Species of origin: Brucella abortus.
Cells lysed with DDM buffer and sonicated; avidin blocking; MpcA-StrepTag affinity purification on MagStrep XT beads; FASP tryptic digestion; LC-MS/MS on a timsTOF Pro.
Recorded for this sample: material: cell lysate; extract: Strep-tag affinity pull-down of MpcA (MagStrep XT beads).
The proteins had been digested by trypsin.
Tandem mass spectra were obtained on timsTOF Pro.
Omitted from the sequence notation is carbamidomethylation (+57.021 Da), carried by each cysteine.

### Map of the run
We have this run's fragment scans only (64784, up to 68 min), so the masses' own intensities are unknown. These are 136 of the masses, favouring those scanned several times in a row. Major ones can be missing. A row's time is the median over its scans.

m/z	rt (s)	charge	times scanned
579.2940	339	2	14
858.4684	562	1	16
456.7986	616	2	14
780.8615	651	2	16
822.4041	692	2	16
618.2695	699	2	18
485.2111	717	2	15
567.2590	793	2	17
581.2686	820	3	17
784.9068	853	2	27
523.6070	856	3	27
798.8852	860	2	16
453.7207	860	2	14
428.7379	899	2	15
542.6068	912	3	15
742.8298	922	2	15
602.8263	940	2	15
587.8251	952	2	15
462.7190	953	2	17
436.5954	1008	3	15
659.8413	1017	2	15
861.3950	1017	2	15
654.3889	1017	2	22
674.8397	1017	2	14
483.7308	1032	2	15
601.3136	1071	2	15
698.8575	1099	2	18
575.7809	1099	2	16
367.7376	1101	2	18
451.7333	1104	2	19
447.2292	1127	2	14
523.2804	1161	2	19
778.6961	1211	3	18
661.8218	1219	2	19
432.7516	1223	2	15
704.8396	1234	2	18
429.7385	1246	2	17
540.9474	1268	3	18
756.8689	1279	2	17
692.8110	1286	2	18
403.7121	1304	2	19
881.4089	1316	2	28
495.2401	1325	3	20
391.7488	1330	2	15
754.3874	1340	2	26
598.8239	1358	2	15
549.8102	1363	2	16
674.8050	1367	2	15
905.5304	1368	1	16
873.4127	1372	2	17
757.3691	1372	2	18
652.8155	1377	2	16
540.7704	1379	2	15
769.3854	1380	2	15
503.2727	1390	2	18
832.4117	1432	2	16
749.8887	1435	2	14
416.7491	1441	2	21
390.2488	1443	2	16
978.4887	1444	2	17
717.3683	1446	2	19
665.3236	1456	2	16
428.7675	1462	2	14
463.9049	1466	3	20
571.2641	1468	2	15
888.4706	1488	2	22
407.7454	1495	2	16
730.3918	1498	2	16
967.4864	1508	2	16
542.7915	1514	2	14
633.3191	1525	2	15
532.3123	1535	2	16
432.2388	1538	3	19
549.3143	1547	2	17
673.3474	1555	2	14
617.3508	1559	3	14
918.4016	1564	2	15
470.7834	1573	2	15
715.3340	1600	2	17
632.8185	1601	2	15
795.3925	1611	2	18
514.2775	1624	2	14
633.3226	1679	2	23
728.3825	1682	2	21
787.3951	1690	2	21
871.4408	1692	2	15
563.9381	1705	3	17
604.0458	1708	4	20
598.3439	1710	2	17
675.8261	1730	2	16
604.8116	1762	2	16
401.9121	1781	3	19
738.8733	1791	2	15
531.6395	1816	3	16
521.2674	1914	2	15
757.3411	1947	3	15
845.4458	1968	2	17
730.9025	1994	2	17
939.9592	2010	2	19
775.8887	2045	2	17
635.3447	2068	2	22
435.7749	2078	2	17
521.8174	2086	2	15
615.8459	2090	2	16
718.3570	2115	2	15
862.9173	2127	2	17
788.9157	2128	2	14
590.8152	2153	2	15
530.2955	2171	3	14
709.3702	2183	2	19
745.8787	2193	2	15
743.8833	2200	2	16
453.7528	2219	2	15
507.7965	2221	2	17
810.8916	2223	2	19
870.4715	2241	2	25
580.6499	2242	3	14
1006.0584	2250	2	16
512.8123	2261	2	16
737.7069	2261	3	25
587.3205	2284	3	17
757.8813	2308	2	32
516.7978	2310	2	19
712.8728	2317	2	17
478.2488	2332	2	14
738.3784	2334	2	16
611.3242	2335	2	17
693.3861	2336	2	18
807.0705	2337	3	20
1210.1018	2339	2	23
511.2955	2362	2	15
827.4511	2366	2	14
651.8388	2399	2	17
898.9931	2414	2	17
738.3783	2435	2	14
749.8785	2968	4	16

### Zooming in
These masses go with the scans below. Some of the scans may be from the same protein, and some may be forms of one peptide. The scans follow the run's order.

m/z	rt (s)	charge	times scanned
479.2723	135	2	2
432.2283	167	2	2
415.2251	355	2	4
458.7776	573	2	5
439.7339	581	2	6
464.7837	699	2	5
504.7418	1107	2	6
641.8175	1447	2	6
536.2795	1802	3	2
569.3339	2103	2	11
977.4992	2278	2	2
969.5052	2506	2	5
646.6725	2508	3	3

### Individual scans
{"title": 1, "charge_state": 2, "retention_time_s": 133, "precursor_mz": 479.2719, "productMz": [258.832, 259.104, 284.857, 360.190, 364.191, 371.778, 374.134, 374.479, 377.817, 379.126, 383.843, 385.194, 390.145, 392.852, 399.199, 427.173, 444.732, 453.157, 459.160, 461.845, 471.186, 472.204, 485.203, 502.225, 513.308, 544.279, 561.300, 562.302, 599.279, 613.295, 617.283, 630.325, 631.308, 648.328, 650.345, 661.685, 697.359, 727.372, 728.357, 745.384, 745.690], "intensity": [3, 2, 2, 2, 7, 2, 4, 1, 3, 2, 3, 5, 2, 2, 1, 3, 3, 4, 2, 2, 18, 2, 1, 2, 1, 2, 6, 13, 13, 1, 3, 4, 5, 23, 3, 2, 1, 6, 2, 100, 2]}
Interpretation: VIPSGNDKK
How sure: 0.90
Source protein: Beta sliding clamp (dnaN, Q57G09)
Assignments:
* 561.300 = y(5)
* 648.328 = y(6)
* 745.384 = y(7)
* 544.279 = y(5)-NH3
* 630.325 = y(6)-H2O
* 631.308 = y(6)-NH3
* 727.372 = y(7)-H2O
* 728.357 = y(7)-NH3
* 364.191 = y(7)-H2O++
* 259.104 = int(SGN)
* 471.186 = int(PSGND)
* 599.279 = int(PSGNDK)

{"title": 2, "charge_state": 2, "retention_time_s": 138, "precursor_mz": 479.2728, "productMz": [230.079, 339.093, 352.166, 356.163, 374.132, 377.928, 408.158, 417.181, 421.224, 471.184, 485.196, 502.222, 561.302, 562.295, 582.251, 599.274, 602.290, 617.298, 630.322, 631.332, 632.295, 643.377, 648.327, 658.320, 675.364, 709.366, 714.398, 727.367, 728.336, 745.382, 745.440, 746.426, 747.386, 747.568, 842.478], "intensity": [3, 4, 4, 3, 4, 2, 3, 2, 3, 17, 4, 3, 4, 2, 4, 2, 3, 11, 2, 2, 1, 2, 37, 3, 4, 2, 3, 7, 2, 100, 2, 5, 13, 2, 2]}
The same precursor as scan 1 and at about the same time. Recurring here: scan 1's y(5), y(6) and y(7).
Interpretation: VIPSGNDKK
How sure: 0.90
Source protein: Beta sliding clamp (dnaN, Q57G09)
Assignments:
* 561.302 = y(5)
* 648.327 = y(6)
* 745.382 = y(7)
* 630.322 = y(6)-H2O
* 727.367 = y(7)-H2O
* 421.224 = y(8)-NH3++
* 230.079 = int(ND)
* 374.132 = int(SGND)
* 471.184 = int(PSGND)
* 599.274 = int(PSGNDK)

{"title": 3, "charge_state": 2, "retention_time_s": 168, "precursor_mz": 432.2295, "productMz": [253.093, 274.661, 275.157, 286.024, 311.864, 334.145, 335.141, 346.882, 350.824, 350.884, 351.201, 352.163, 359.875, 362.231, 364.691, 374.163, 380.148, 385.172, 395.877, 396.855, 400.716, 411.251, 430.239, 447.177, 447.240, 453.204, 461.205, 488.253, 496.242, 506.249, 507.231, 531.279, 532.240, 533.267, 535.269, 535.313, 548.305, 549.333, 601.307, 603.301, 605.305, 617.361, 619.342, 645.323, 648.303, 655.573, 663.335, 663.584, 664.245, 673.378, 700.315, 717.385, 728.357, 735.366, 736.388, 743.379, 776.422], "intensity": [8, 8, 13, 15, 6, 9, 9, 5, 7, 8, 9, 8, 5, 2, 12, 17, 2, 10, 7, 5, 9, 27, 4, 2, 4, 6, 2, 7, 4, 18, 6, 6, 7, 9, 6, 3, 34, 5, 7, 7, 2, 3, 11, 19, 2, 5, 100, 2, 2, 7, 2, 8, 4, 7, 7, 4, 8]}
Interpretation: SLN[+0.9840]HVHR
How sure: 0.95
Source protein: Beta sliding clamp (dnaN, Q57G09)
Assignments:
* 411.251 = y(3)
* 548.305 = y(4)
* 274.661 = y(4)++
* 663.335 = y(5)
* 776.422 = y(6)
* 453.204 = b(4)
* 531.279 = y(4)-NH3
* 352.163 = int(N[+0.9840]HV)

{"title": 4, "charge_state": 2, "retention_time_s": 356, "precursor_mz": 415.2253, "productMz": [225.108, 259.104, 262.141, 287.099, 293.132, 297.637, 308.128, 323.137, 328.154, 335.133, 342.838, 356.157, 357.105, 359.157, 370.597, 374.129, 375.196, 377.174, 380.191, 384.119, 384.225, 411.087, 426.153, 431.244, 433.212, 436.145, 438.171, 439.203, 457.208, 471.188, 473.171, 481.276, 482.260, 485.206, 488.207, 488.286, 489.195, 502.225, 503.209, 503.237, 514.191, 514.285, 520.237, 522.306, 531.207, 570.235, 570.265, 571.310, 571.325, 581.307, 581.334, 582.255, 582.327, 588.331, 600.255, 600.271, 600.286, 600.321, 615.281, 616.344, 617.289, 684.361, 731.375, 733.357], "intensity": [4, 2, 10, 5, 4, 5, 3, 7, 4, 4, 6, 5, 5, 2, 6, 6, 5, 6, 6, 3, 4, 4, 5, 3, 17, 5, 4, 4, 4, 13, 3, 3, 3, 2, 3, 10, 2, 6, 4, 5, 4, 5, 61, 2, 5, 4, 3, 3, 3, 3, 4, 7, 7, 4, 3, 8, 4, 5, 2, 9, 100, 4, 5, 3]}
Relative to scan 1, the neutral mass is about 128.09 Da lighter. Shifted by that mass: that scan's y(5) to 433.212 (y(4) here), y(6) to 520.237 (y(5) here), y(7) to 617.289 (y(6) here).
Interpretation: VIPSGNDK
How sure: 0.98
Source protein: Beta sliding clamp (dnaN, Q57G09)
Assignments:
* 262.141 = y(2)
* 433.212 = y(4)
* 520.237 = y(5)
* 617.289 = y(6)
* 359.157 = y(3)-NH3
* 502.225 = y(5)-H2O
* 503.209 = y(5)-NH3
* 600.255 = y(6)-NH3
* 259.104 = int(SGN)
* 287.099 = int(GND)
* 356.157 = int(PSGN)
* 374.129 = int(SGND)

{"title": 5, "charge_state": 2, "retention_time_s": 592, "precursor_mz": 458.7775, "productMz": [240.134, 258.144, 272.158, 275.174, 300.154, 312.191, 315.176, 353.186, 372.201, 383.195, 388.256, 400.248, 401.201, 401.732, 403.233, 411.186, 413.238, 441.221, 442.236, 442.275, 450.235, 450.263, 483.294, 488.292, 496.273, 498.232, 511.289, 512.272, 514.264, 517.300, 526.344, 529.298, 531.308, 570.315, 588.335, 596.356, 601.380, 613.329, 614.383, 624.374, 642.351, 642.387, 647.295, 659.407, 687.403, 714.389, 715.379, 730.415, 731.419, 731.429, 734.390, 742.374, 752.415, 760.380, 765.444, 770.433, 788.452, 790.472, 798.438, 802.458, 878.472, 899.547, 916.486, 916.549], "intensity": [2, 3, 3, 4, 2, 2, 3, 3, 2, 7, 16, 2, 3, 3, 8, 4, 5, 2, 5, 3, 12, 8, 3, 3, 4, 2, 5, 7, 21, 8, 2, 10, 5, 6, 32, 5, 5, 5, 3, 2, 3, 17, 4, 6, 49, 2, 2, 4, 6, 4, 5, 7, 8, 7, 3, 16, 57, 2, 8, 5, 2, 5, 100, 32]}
Interpretation: KTVAELQK
How sure: 0.99
Source protein: Beta sliding clamp (dnaN, Q57G09)
Assignments:
* 275.174 = y(2)
* 388.256 = y(3)
* 517.300 = y(4)
* 588.335 = y(5)
* 687.403 = y(6)
* 788.452 = y(7)
* 529.298 = b(5)
* 642.387 = b(6)
* 770.433 = b(7)
* 258.144 = y(2)-NH3
* 312.191 = b(3)-NH3
* 511.289 = b(5)-H2O
* 512.272 = b(5)-NH3
* 624.374 = b(6)-H2O
* 614.383 = a(6)
* 450.263 = prec-NH3++
* 916.549 = prec
* 272.158 = int(TVA)
* 300.154 = int(VAE)
* 401.201 = int(TVAE)
* 413.238 = int(VAEL)
Probable second peptide in the scan: RIEDVER (2+, m/z 458.75): y(3) 403.233, b(4) 514.264, b(5) 613.329, y(5) 647.295, b(6) 742.374, y(6) 760.380

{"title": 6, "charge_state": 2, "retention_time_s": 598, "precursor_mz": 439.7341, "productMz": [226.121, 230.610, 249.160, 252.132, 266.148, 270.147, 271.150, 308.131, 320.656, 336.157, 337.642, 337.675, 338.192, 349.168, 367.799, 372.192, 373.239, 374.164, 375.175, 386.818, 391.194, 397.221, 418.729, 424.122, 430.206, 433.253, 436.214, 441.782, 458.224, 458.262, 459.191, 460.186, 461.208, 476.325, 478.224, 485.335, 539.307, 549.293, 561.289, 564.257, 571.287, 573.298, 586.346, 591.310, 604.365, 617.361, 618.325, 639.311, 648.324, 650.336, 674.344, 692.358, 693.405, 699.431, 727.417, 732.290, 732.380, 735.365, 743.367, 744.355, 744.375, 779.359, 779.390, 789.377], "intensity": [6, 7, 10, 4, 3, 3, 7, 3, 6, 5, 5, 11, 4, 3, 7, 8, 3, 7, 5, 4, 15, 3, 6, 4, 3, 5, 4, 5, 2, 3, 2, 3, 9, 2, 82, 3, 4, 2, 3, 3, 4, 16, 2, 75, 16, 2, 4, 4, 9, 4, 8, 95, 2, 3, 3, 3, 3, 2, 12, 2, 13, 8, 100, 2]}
Interpretation: VSTISSER
How sure: 0.99
Source protein: Beta sliding clamp (dnaN, Q57G09)
Assignments:
* 391.194 = y(3)
* 478.224 = y(4)
* 591.310 = y(5)
* 692.358 = y(6)
* 779.390 = y(7)
* 374.164 = y(3)-NH3
* 230.610 = y(4)-H2O++
* 573.298 = y(5)-H2O
* 674.344 = y(6)-H2O
* 337.675 = y(6)-H2O++
* 270.147 = b(3)-H2O

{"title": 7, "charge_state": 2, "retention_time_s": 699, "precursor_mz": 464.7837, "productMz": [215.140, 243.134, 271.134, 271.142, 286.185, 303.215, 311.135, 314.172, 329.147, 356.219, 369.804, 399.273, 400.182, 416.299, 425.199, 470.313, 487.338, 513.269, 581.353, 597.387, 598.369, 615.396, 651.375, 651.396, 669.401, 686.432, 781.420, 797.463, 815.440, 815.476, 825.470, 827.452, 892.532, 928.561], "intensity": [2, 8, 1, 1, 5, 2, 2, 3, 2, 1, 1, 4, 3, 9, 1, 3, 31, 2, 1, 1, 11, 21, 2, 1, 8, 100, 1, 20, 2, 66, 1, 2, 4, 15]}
Interpretation: IEAQALKR
How sure: 0.99
Source protein: Beta sliding clamp (dnaN, Q57G09)
Assignments:
* 303.215 = y(2)
* 416.299 = y(3)
* 487.338 = y(4)
* 615.396 = y(5)
* 686.432 = y(6)
* 815.476 = y(7)
* 243.134 = b(2)
* 314.172 = b(3)
* 513.269 = b(5)
* 286.185 = y(2)-NH3
* 399.273 = y(3)-NH3
* 470.313 = y(4)-NH3
* 598.369 = y(5)-NH3
* 669.401 = y(6)-NH3
* 797.463 = y(7)-H2O
* 425.199 = b(4)-NH3
* 215.140 = a(2)
* 928.561 = prec
* 271.142 = int(AQA)
* 311.135 = int(EAQ-H2O)
* 329.147 = int(EAQ)
* 400.182 = int(EAQA)

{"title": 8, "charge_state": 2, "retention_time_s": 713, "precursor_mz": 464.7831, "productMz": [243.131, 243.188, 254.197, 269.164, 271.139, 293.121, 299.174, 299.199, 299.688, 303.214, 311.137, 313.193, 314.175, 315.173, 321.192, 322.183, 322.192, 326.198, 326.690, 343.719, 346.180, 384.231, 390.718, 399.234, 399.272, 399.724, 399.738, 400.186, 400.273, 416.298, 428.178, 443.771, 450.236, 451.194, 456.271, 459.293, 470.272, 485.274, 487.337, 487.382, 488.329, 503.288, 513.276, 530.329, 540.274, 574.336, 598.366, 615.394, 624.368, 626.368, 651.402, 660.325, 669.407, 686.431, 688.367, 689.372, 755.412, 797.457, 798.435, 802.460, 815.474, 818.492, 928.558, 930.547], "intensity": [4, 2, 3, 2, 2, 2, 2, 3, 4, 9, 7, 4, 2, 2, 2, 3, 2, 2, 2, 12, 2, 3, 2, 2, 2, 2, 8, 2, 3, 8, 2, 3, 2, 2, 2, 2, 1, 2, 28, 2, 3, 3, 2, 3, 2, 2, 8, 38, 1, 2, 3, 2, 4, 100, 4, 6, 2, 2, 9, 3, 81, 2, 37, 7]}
Same precursor as scan 7 and at about the same time. Shared peaks include scan 7's b(2), b(3), y(2), y(3), y(4), y(5), y(6) and y(7).
Interpretation: IEAQALKR
How sure: 0.99
Source protein: Beta sliding clamp (dnaN, Q57G09)
Assignments:
* 303.214 = y(2)
* 416.298 = y(3)
* 487.337 = y(4)
* 615.394 = y(5)
* 686.431 = y(6)
* 343.719 = y(6)++
* 815.474 = y(7)
* 243.131 = b(2)
* 314.175 = b(3)
* 399.272 = y(3)-NH3
* 598.366 = y(5)-NH3
* 299.688 = y(5)-NH3++
* 669.407 = y(6)-NH3
* 797.457 = y(7)-H2O
* 399.234 = y(7)-H2O++
* 399.724 = y(7)-NH3++
* 456.271 = prec-NH3++
* 928.558 = prec
* 271.139 = int(AQA)

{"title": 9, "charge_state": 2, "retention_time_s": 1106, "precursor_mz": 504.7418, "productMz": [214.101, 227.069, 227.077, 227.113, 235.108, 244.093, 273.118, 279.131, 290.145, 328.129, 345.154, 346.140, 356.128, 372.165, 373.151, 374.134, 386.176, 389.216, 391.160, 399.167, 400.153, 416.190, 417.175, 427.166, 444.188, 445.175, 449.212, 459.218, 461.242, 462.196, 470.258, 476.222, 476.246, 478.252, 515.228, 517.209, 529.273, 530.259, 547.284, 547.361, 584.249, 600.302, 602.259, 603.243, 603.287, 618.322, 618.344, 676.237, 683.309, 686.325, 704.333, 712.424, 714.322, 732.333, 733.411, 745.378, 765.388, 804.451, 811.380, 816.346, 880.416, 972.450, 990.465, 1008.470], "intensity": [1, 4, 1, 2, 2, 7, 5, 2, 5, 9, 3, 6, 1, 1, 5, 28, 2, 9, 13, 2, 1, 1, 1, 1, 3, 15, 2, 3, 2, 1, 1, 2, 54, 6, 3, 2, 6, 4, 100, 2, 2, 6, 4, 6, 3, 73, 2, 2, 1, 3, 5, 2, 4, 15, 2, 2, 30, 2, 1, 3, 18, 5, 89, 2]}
Interpretation: QDFAASVDR
How sure: 0.99
Source protein: Beta sliding clamp (dnaN, Q57G09)
Assignments:
* 290.145 = y(2)
* 389.216 = y(3)
* 476.246 = y(4)
* 547.284 = y(5)
* 618.322 = y(6)
* 765.388 = y(7)
* 880.416 = y(8)
* 244.093 = b(2)
* 391.160 = b(3)
* 462.196 = b(4)
* 273.118 = y(2)-NH3
* 459.218 = y(4)-NH3
* 529.273 = y(5)-H2O
* 530.259 = y(5)-NH3
* 600.302 = y(6)-H2O
* 227.069 = b(2)-NH3
* 373.151 = b(3)-H2O
* 374.134 = b(3)-NH3
* 444.188 = b(4)-H2O
* 445.175 = b(4)-NH3
* 515.228 = b(5)-H2O
* 602.259 = b(6)-H2O
* 603.243 = b(6)-NH3
* 816.346 = b(8)-H2O
* 1008.470 = prec

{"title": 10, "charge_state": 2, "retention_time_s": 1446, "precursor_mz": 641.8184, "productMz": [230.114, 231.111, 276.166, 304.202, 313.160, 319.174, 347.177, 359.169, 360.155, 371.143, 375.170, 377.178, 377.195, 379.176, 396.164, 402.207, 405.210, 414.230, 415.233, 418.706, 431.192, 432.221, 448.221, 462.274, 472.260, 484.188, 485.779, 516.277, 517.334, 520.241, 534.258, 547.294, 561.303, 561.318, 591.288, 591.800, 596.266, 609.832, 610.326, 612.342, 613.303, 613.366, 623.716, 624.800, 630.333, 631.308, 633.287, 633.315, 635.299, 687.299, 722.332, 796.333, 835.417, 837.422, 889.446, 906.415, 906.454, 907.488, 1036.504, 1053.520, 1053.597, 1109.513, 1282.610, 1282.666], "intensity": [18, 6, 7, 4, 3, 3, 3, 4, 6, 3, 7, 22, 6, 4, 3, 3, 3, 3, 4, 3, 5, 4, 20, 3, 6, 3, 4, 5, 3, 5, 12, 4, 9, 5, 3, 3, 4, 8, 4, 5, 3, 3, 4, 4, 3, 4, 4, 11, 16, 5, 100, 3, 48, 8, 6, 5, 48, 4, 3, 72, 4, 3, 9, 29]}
Interpretation: TQFAISTEETR
How sure: 0.99
Source protein: Beta sliding clamp (dnaN, Q57G09)
Assignments:
* 276.166 = y(2)
* 405.210 = y(3)
* 534.258 = y(4)
* 635.299 = y(5)
* 722.332 = y(6)
* 835.417 = y(7)
* 906.454 = y(8)
* 1053.520 = y(9)
* 591.288 = y(10)++
* 230.114 = b(2)
* 377.178 = b(3)
* 448.221 = b(4)
* 561.303 = b(5)
* 1036.504 = y(9)-NH3
* 359.169 = b(3)-H2O
* 360.155 = b(3)-NH3
* 431.192 = b(4)-NH3
* 631.308 = b(6)-NH3

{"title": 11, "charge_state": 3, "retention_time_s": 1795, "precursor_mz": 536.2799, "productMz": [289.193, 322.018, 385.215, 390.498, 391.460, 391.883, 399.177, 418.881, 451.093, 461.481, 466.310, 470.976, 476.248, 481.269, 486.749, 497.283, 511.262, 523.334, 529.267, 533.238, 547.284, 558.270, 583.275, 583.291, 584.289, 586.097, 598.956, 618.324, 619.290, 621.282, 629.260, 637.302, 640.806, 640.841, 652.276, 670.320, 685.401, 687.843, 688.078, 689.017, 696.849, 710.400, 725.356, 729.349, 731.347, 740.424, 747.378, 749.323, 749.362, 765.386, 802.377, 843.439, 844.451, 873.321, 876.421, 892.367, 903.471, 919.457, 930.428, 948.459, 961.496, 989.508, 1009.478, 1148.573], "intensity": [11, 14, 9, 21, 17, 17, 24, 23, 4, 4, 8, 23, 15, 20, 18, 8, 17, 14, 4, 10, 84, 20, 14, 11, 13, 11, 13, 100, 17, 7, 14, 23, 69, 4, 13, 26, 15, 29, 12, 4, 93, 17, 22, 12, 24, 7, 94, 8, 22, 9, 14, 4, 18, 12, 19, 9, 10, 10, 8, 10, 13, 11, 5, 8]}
Against scan 9, the neutral mass is about 598.35 Da heavier. Recurring here: that scan's y(4), y(5), y(6) and y(7). Moved by the same mass: that scan's b(3) to 989.508 (b(8) here).
Interpretation: LTIDRQDFAASVDR
How sure: 0.90
Source protein: Beta sliding clamp (dnaN, Q57G09)
Assignments:
* 476.248 = y(4)
* 547.284 = y(5)
* 618.324 = y(6)
* 765.386 = y(7)
* 696.849 = y(12)++
* 747.378 = y(13)++
* 989.508 = b(8)
* 687.843 = y(12)-H2O++
* 486.749 = b(8)-NH3++

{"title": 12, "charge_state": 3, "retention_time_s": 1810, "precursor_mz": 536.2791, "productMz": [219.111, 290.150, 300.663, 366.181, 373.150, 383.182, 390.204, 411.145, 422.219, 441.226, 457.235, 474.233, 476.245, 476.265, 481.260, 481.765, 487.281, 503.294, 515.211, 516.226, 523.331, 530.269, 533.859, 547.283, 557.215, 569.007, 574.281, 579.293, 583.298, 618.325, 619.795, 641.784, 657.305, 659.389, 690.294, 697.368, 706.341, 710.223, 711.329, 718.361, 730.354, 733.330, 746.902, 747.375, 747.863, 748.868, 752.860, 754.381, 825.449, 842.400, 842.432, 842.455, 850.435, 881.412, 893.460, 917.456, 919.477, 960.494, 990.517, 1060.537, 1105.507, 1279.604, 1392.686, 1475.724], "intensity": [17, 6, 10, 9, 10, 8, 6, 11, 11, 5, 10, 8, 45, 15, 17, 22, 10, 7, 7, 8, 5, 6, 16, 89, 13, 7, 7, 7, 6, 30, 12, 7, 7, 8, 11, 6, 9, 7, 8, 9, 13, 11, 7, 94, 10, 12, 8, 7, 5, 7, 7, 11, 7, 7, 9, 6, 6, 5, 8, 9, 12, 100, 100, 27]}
The same precursor as scan 11 and at about the same time. Recurring here: scan 11's y(4), y(5), y(6) and y(13)++.
Interpretation: LTIDRQDFAASVDR
How sure: 0.99
Source protein: Beta sliding clamp (dnaN, Q57G09)
Assignments:
* 290.150 = y(2)
* 476.245 = y(4)
* 547.283 = y(5)
* 618.325 = y(6)
* 1279.604 = y(11)
* 1392.686 = y(12)
* 747.375 = y(13)++
* 842.432 = b(7)
* 1060.537 = b(9)
* 300.663 = y(6)-H2O++
* 574.281 = y(10)-NH3++
* 1475.724 = y(13)-H2O
* 530.269 = prec-H2O+++
* 219.111 = int(FA)

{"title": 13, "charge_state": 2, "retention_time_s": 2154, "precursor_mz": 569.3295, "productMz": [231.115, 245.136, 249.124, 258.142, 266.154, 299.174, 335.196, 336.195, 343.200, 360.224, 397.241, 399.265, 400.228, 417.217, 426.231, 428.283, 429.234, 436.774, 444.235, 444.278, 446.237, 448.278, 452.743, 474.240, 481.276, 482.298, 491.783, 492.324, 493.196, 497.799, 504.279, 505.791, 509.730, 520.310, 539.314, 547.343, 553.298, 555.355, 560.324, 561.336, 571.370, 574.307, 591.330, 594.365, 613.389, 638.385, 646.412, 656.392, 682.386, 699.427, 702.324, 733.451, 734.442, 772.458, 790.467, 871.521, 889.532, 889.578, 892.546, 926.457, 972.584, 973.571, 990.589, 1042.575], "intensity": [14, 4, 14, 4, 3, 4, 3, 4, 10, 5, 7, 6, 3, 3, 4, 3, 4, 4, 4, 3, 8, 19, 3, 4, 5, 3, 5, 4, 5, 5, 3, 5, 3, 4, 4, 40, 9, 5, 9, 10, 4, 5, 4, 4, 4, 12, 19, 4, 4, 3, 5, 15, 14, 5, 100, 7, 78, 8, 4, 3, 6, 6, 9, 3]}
Interpretation: FTVGSVVLTSK
How sure: 0.99
Source protein: Beta sliding clamp (dnaN, Q57G09)
Assignments:
* 335.196 = y(3)
* 448.278 = y(4)
* 547.343 = y(5)
* 646.412 = y(6)
* 733.451 = y(7)
* 790.467 = y(8)
* 889.532 = y(9)
* 990.589 = y(10)
* 249.124 = b(2)
* 772.458 = y(8)-H2O
* 871.521 = y(9)-H2O
* 972.584 = y(10)-H2O
* 973.571 = y(10)-NH3
* 231.115 = b(2)-H2O
* 474.240 = b(5)-H2O
* 560.324 = prec-H2O++
* 343.200 = int(VGSV)

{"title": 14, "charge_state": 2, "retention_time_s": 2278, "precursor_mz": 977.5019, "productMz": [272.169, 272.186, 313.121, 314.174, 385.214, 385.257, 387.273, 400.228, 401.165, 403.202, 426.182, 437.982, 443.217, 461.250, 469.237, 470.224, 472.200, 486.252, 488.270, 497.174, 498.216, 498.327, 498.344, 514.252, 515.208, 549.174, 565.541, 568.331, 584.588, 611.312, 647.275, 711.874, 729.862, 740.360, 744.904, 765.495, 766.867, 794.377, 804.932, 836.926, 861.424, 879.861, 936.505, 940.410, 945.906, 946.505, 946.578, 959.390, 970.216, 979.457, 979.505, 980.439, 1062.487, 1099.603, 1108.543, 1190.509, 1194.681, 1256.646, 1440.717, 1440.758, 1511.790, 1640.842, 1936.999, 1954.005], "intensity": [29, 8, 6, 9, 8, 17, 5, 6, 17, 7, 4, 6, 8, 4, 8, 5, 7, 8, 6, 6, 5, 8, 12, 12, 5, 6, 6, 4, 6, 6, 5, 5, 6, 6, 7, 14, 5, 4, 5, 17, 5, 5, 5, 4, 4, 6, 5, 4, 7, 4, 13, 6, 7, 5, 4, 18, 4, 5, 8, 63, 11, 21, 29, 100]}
Interpretation: AELEAPSGTEGM[+15.9949]PGIIIPR
How sure: 0.99
Source protein: Beta sliding clamp (dnaN, Q57G09)
Assignments:
* 272.169 = y(2)
* 385.257 = y(3)
* 498.344 = y(4)
* 765.495 = y(7)
* 1256.646 = y(12)
* 1440.758 = y(14)
* 1511.790 = y(15)
* 1640.842 = y(16)
* 314.174 = b(3)
* 443.217 = b(4)
* 514.252 = b(5)
* 611.312 = b(6)
* 711.874 = y(14)-H2O++
* 1954.005 = prec

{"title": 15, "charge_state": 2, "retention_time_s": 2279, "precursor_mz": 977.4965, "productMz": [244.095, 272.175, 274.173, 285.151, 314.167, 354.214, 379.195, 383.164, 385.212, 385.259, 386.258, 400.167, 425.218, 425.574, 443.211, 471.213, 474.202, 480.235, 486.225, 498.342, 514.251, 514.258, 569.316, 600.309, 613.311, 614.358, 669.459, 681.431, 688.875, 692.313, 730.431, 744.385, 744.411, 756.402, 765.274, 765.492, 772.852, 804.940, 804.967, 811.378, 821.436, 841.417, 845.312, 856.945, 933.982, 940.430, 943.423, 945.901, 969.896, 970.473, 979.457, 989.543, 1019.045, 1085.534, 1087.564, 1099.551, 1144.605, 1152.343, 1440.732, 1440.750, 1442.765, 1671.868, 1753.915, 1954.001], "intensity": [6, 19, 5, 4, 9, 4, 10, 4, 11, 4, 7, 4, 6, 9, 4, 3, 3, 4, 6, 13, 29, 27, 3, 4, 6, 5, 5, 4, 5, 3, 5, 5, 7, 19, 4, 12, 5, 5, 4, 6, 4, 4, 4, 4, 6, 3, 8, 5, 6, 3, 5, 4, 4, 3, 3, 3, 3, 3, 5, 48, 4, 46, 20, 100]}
Same precursor as scan 14 and at about the same time. The peaks in common include that scan's b(3), b(4), b(5), y(2), y(3), y(4), y(7) and y(14).
Interpretation: AELEAPSGTEGM[+15.9949]PGIIIPR
How sure: 0.90
Source protein: Beta sliding clamp (dnaN, Q57G09)
Assignments:
* 272.175 = y(2)
* 385.259 = y(3)
* 498.342 = y(4)
* 765.492 = y(7)
* 1440.750 = y(14)
* 756.402 = y(15)++
* 1753.915 = y(17)
* 314.167 = b(3)
* 443.211 = b(4)
* 514.251 = b(5)
* 1954.001 = prec

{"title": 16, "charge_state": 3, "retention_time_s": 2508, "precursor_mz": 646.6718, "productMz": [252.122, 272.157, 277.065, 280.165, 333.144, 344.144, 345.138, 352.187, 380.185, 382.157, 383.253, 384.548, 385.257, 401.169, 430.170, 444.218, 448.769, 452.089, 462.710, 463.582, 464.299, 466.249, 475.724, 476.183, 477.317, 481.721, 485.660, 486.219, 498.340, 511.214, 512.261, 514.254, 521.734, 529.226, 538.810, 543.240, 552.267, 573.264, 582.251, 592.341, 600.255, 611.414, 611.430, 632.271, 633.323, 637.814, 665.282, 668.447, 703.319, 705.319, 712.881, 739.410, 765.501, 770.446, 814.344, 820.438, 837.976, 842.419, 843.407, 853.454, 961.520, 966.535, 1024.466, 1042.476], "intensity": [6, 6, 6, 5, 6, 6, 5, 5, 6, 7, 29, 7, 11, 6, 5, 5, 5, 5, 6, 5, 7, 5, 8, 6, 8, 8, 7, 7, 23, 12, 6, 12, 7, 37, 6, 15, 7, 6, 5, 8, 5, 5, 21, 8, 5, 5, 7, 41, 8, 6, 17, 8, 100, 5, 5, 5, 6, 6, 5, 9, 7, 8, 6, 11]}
Against scan 15, this peptide measures about 15.98 Da lighter. Shared peaks include scan 15's b(5), y(3), y(4) and y(7).
Interpretation: AELEAPSGTEGMPGIIIPR
How sure: 0.90
Source protein: Beta sliding clamp (dnaN, Q57G09)
Assignments:
* 385.257 = y(3)
* 498.340 = y(4)
* 611.430 = y(5)
* 668.447 = y(6)
* 765.501 = y(7)
* 383.253 = y(7)++
* 448.769 = y(8)++
* 592.341 = y(11)++
* 712.881 = y(14)++
* 514.254 = b(5)
* 1042.476 = b(11)
* 1024.466 = b(11)-H2O
* 529.226 = int(PSGTEG)

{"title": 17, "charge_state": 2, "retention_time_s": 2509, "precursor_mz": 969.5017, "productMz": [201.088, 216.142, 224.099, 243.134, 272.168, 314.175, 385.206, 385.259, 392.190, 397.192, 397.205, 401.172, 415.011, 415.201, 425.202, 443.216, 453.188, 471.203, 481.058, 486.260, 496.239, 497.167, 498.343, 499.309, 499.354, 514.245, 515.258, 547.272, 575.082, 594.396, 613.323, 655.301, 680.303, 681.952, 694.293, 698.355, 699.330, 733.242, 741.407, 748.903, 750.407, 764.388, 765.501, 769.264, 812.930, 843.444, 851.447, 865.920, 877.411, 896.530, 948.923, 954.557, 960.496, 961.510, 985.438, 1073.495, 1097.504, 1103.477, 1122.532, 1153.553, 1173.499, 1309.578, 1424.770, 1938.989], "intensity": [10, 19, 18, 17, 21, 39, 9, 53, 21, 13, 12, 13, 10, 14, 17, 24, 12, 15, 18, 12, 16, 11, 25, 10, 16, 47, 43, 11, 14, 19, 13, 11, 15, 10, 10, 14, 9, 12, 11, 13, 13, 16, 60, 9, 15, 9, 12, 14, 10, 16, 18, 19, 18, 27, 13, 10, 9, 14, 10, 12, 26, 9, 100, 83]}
Same neutral mass as scan 16, in a different charge state and at about the same time. Shared peaks include that scan's b(5), y(3), y(4) and y(7).
Interpretation: AELEAPSGTEGMPGIIIPR
How sure: 0.99
Source protein: Beta sliding clamp (dnaN, Q57G09)
Assignments:
* 272.168 = y(2)
* 385.259 = y(3)
* 498.343 = y(4)
* 765.501 = y(7)
* 896.530 = y(8)
* 1424.770 = y(14)
* 812.930 = y(16)++
* 201.088 = b(2)
* 314.175 = b(3)
* 443.216 = b(4)
* 514.245 = b(5)
* 985.438 = b(10)
* 1173.499 = b(12)
* 594.396 = y(5)-NH3
* 425.202 = b(4)-H2O
* 496.239 = b(5)-H2O
* 1309.578 = b(14)-H2O
* 486.260 = a(5)
* 960.496 = prec-H2O++
* 243.134 = int(EL)

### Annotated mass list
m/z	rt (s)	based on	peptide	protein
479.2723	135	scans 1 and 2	VIPSGNDKK	dnaN
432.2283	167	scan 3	SLN[+0.9840]HVHR	dnaN
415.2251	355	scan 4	VIPSGNDK	dnaN
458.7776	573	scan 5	KTVAELQK	dnaN
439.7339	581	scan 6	VSTISSER	dnaN
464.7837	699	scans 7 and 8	IEAQALKR	dnaN
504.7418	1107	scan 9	QDFAASVDR	dnaN
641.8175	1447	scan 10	TQFAISTEETR	dnaN
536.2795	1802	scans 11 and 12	LTIDRQDFAASVDR	dnaN
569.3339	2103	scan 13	FTVGSVVLTSK	dnaN
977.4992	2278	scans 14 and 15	AELEAPSGTEGM[+15.9949]PGIIIPR	dnaN
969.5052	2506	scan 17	AELEAPSGTEGMPGIIIPR	dnaN
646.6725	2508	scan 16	AELEAPSGTEGMPGIIIPR	dnaN

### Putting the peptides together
- Scans 1, 2, 3, 4, 5, 6, 7, 8, 9, 10, 11, 12, 13, 14, 15, 16 and 17: 11 peptides of Beta sliding clamp (dnaN, Q57G09). These scans cover residues 38-44, 156-163, 168-178, 210-236, 256-266 and 278-308 of its 397 residues.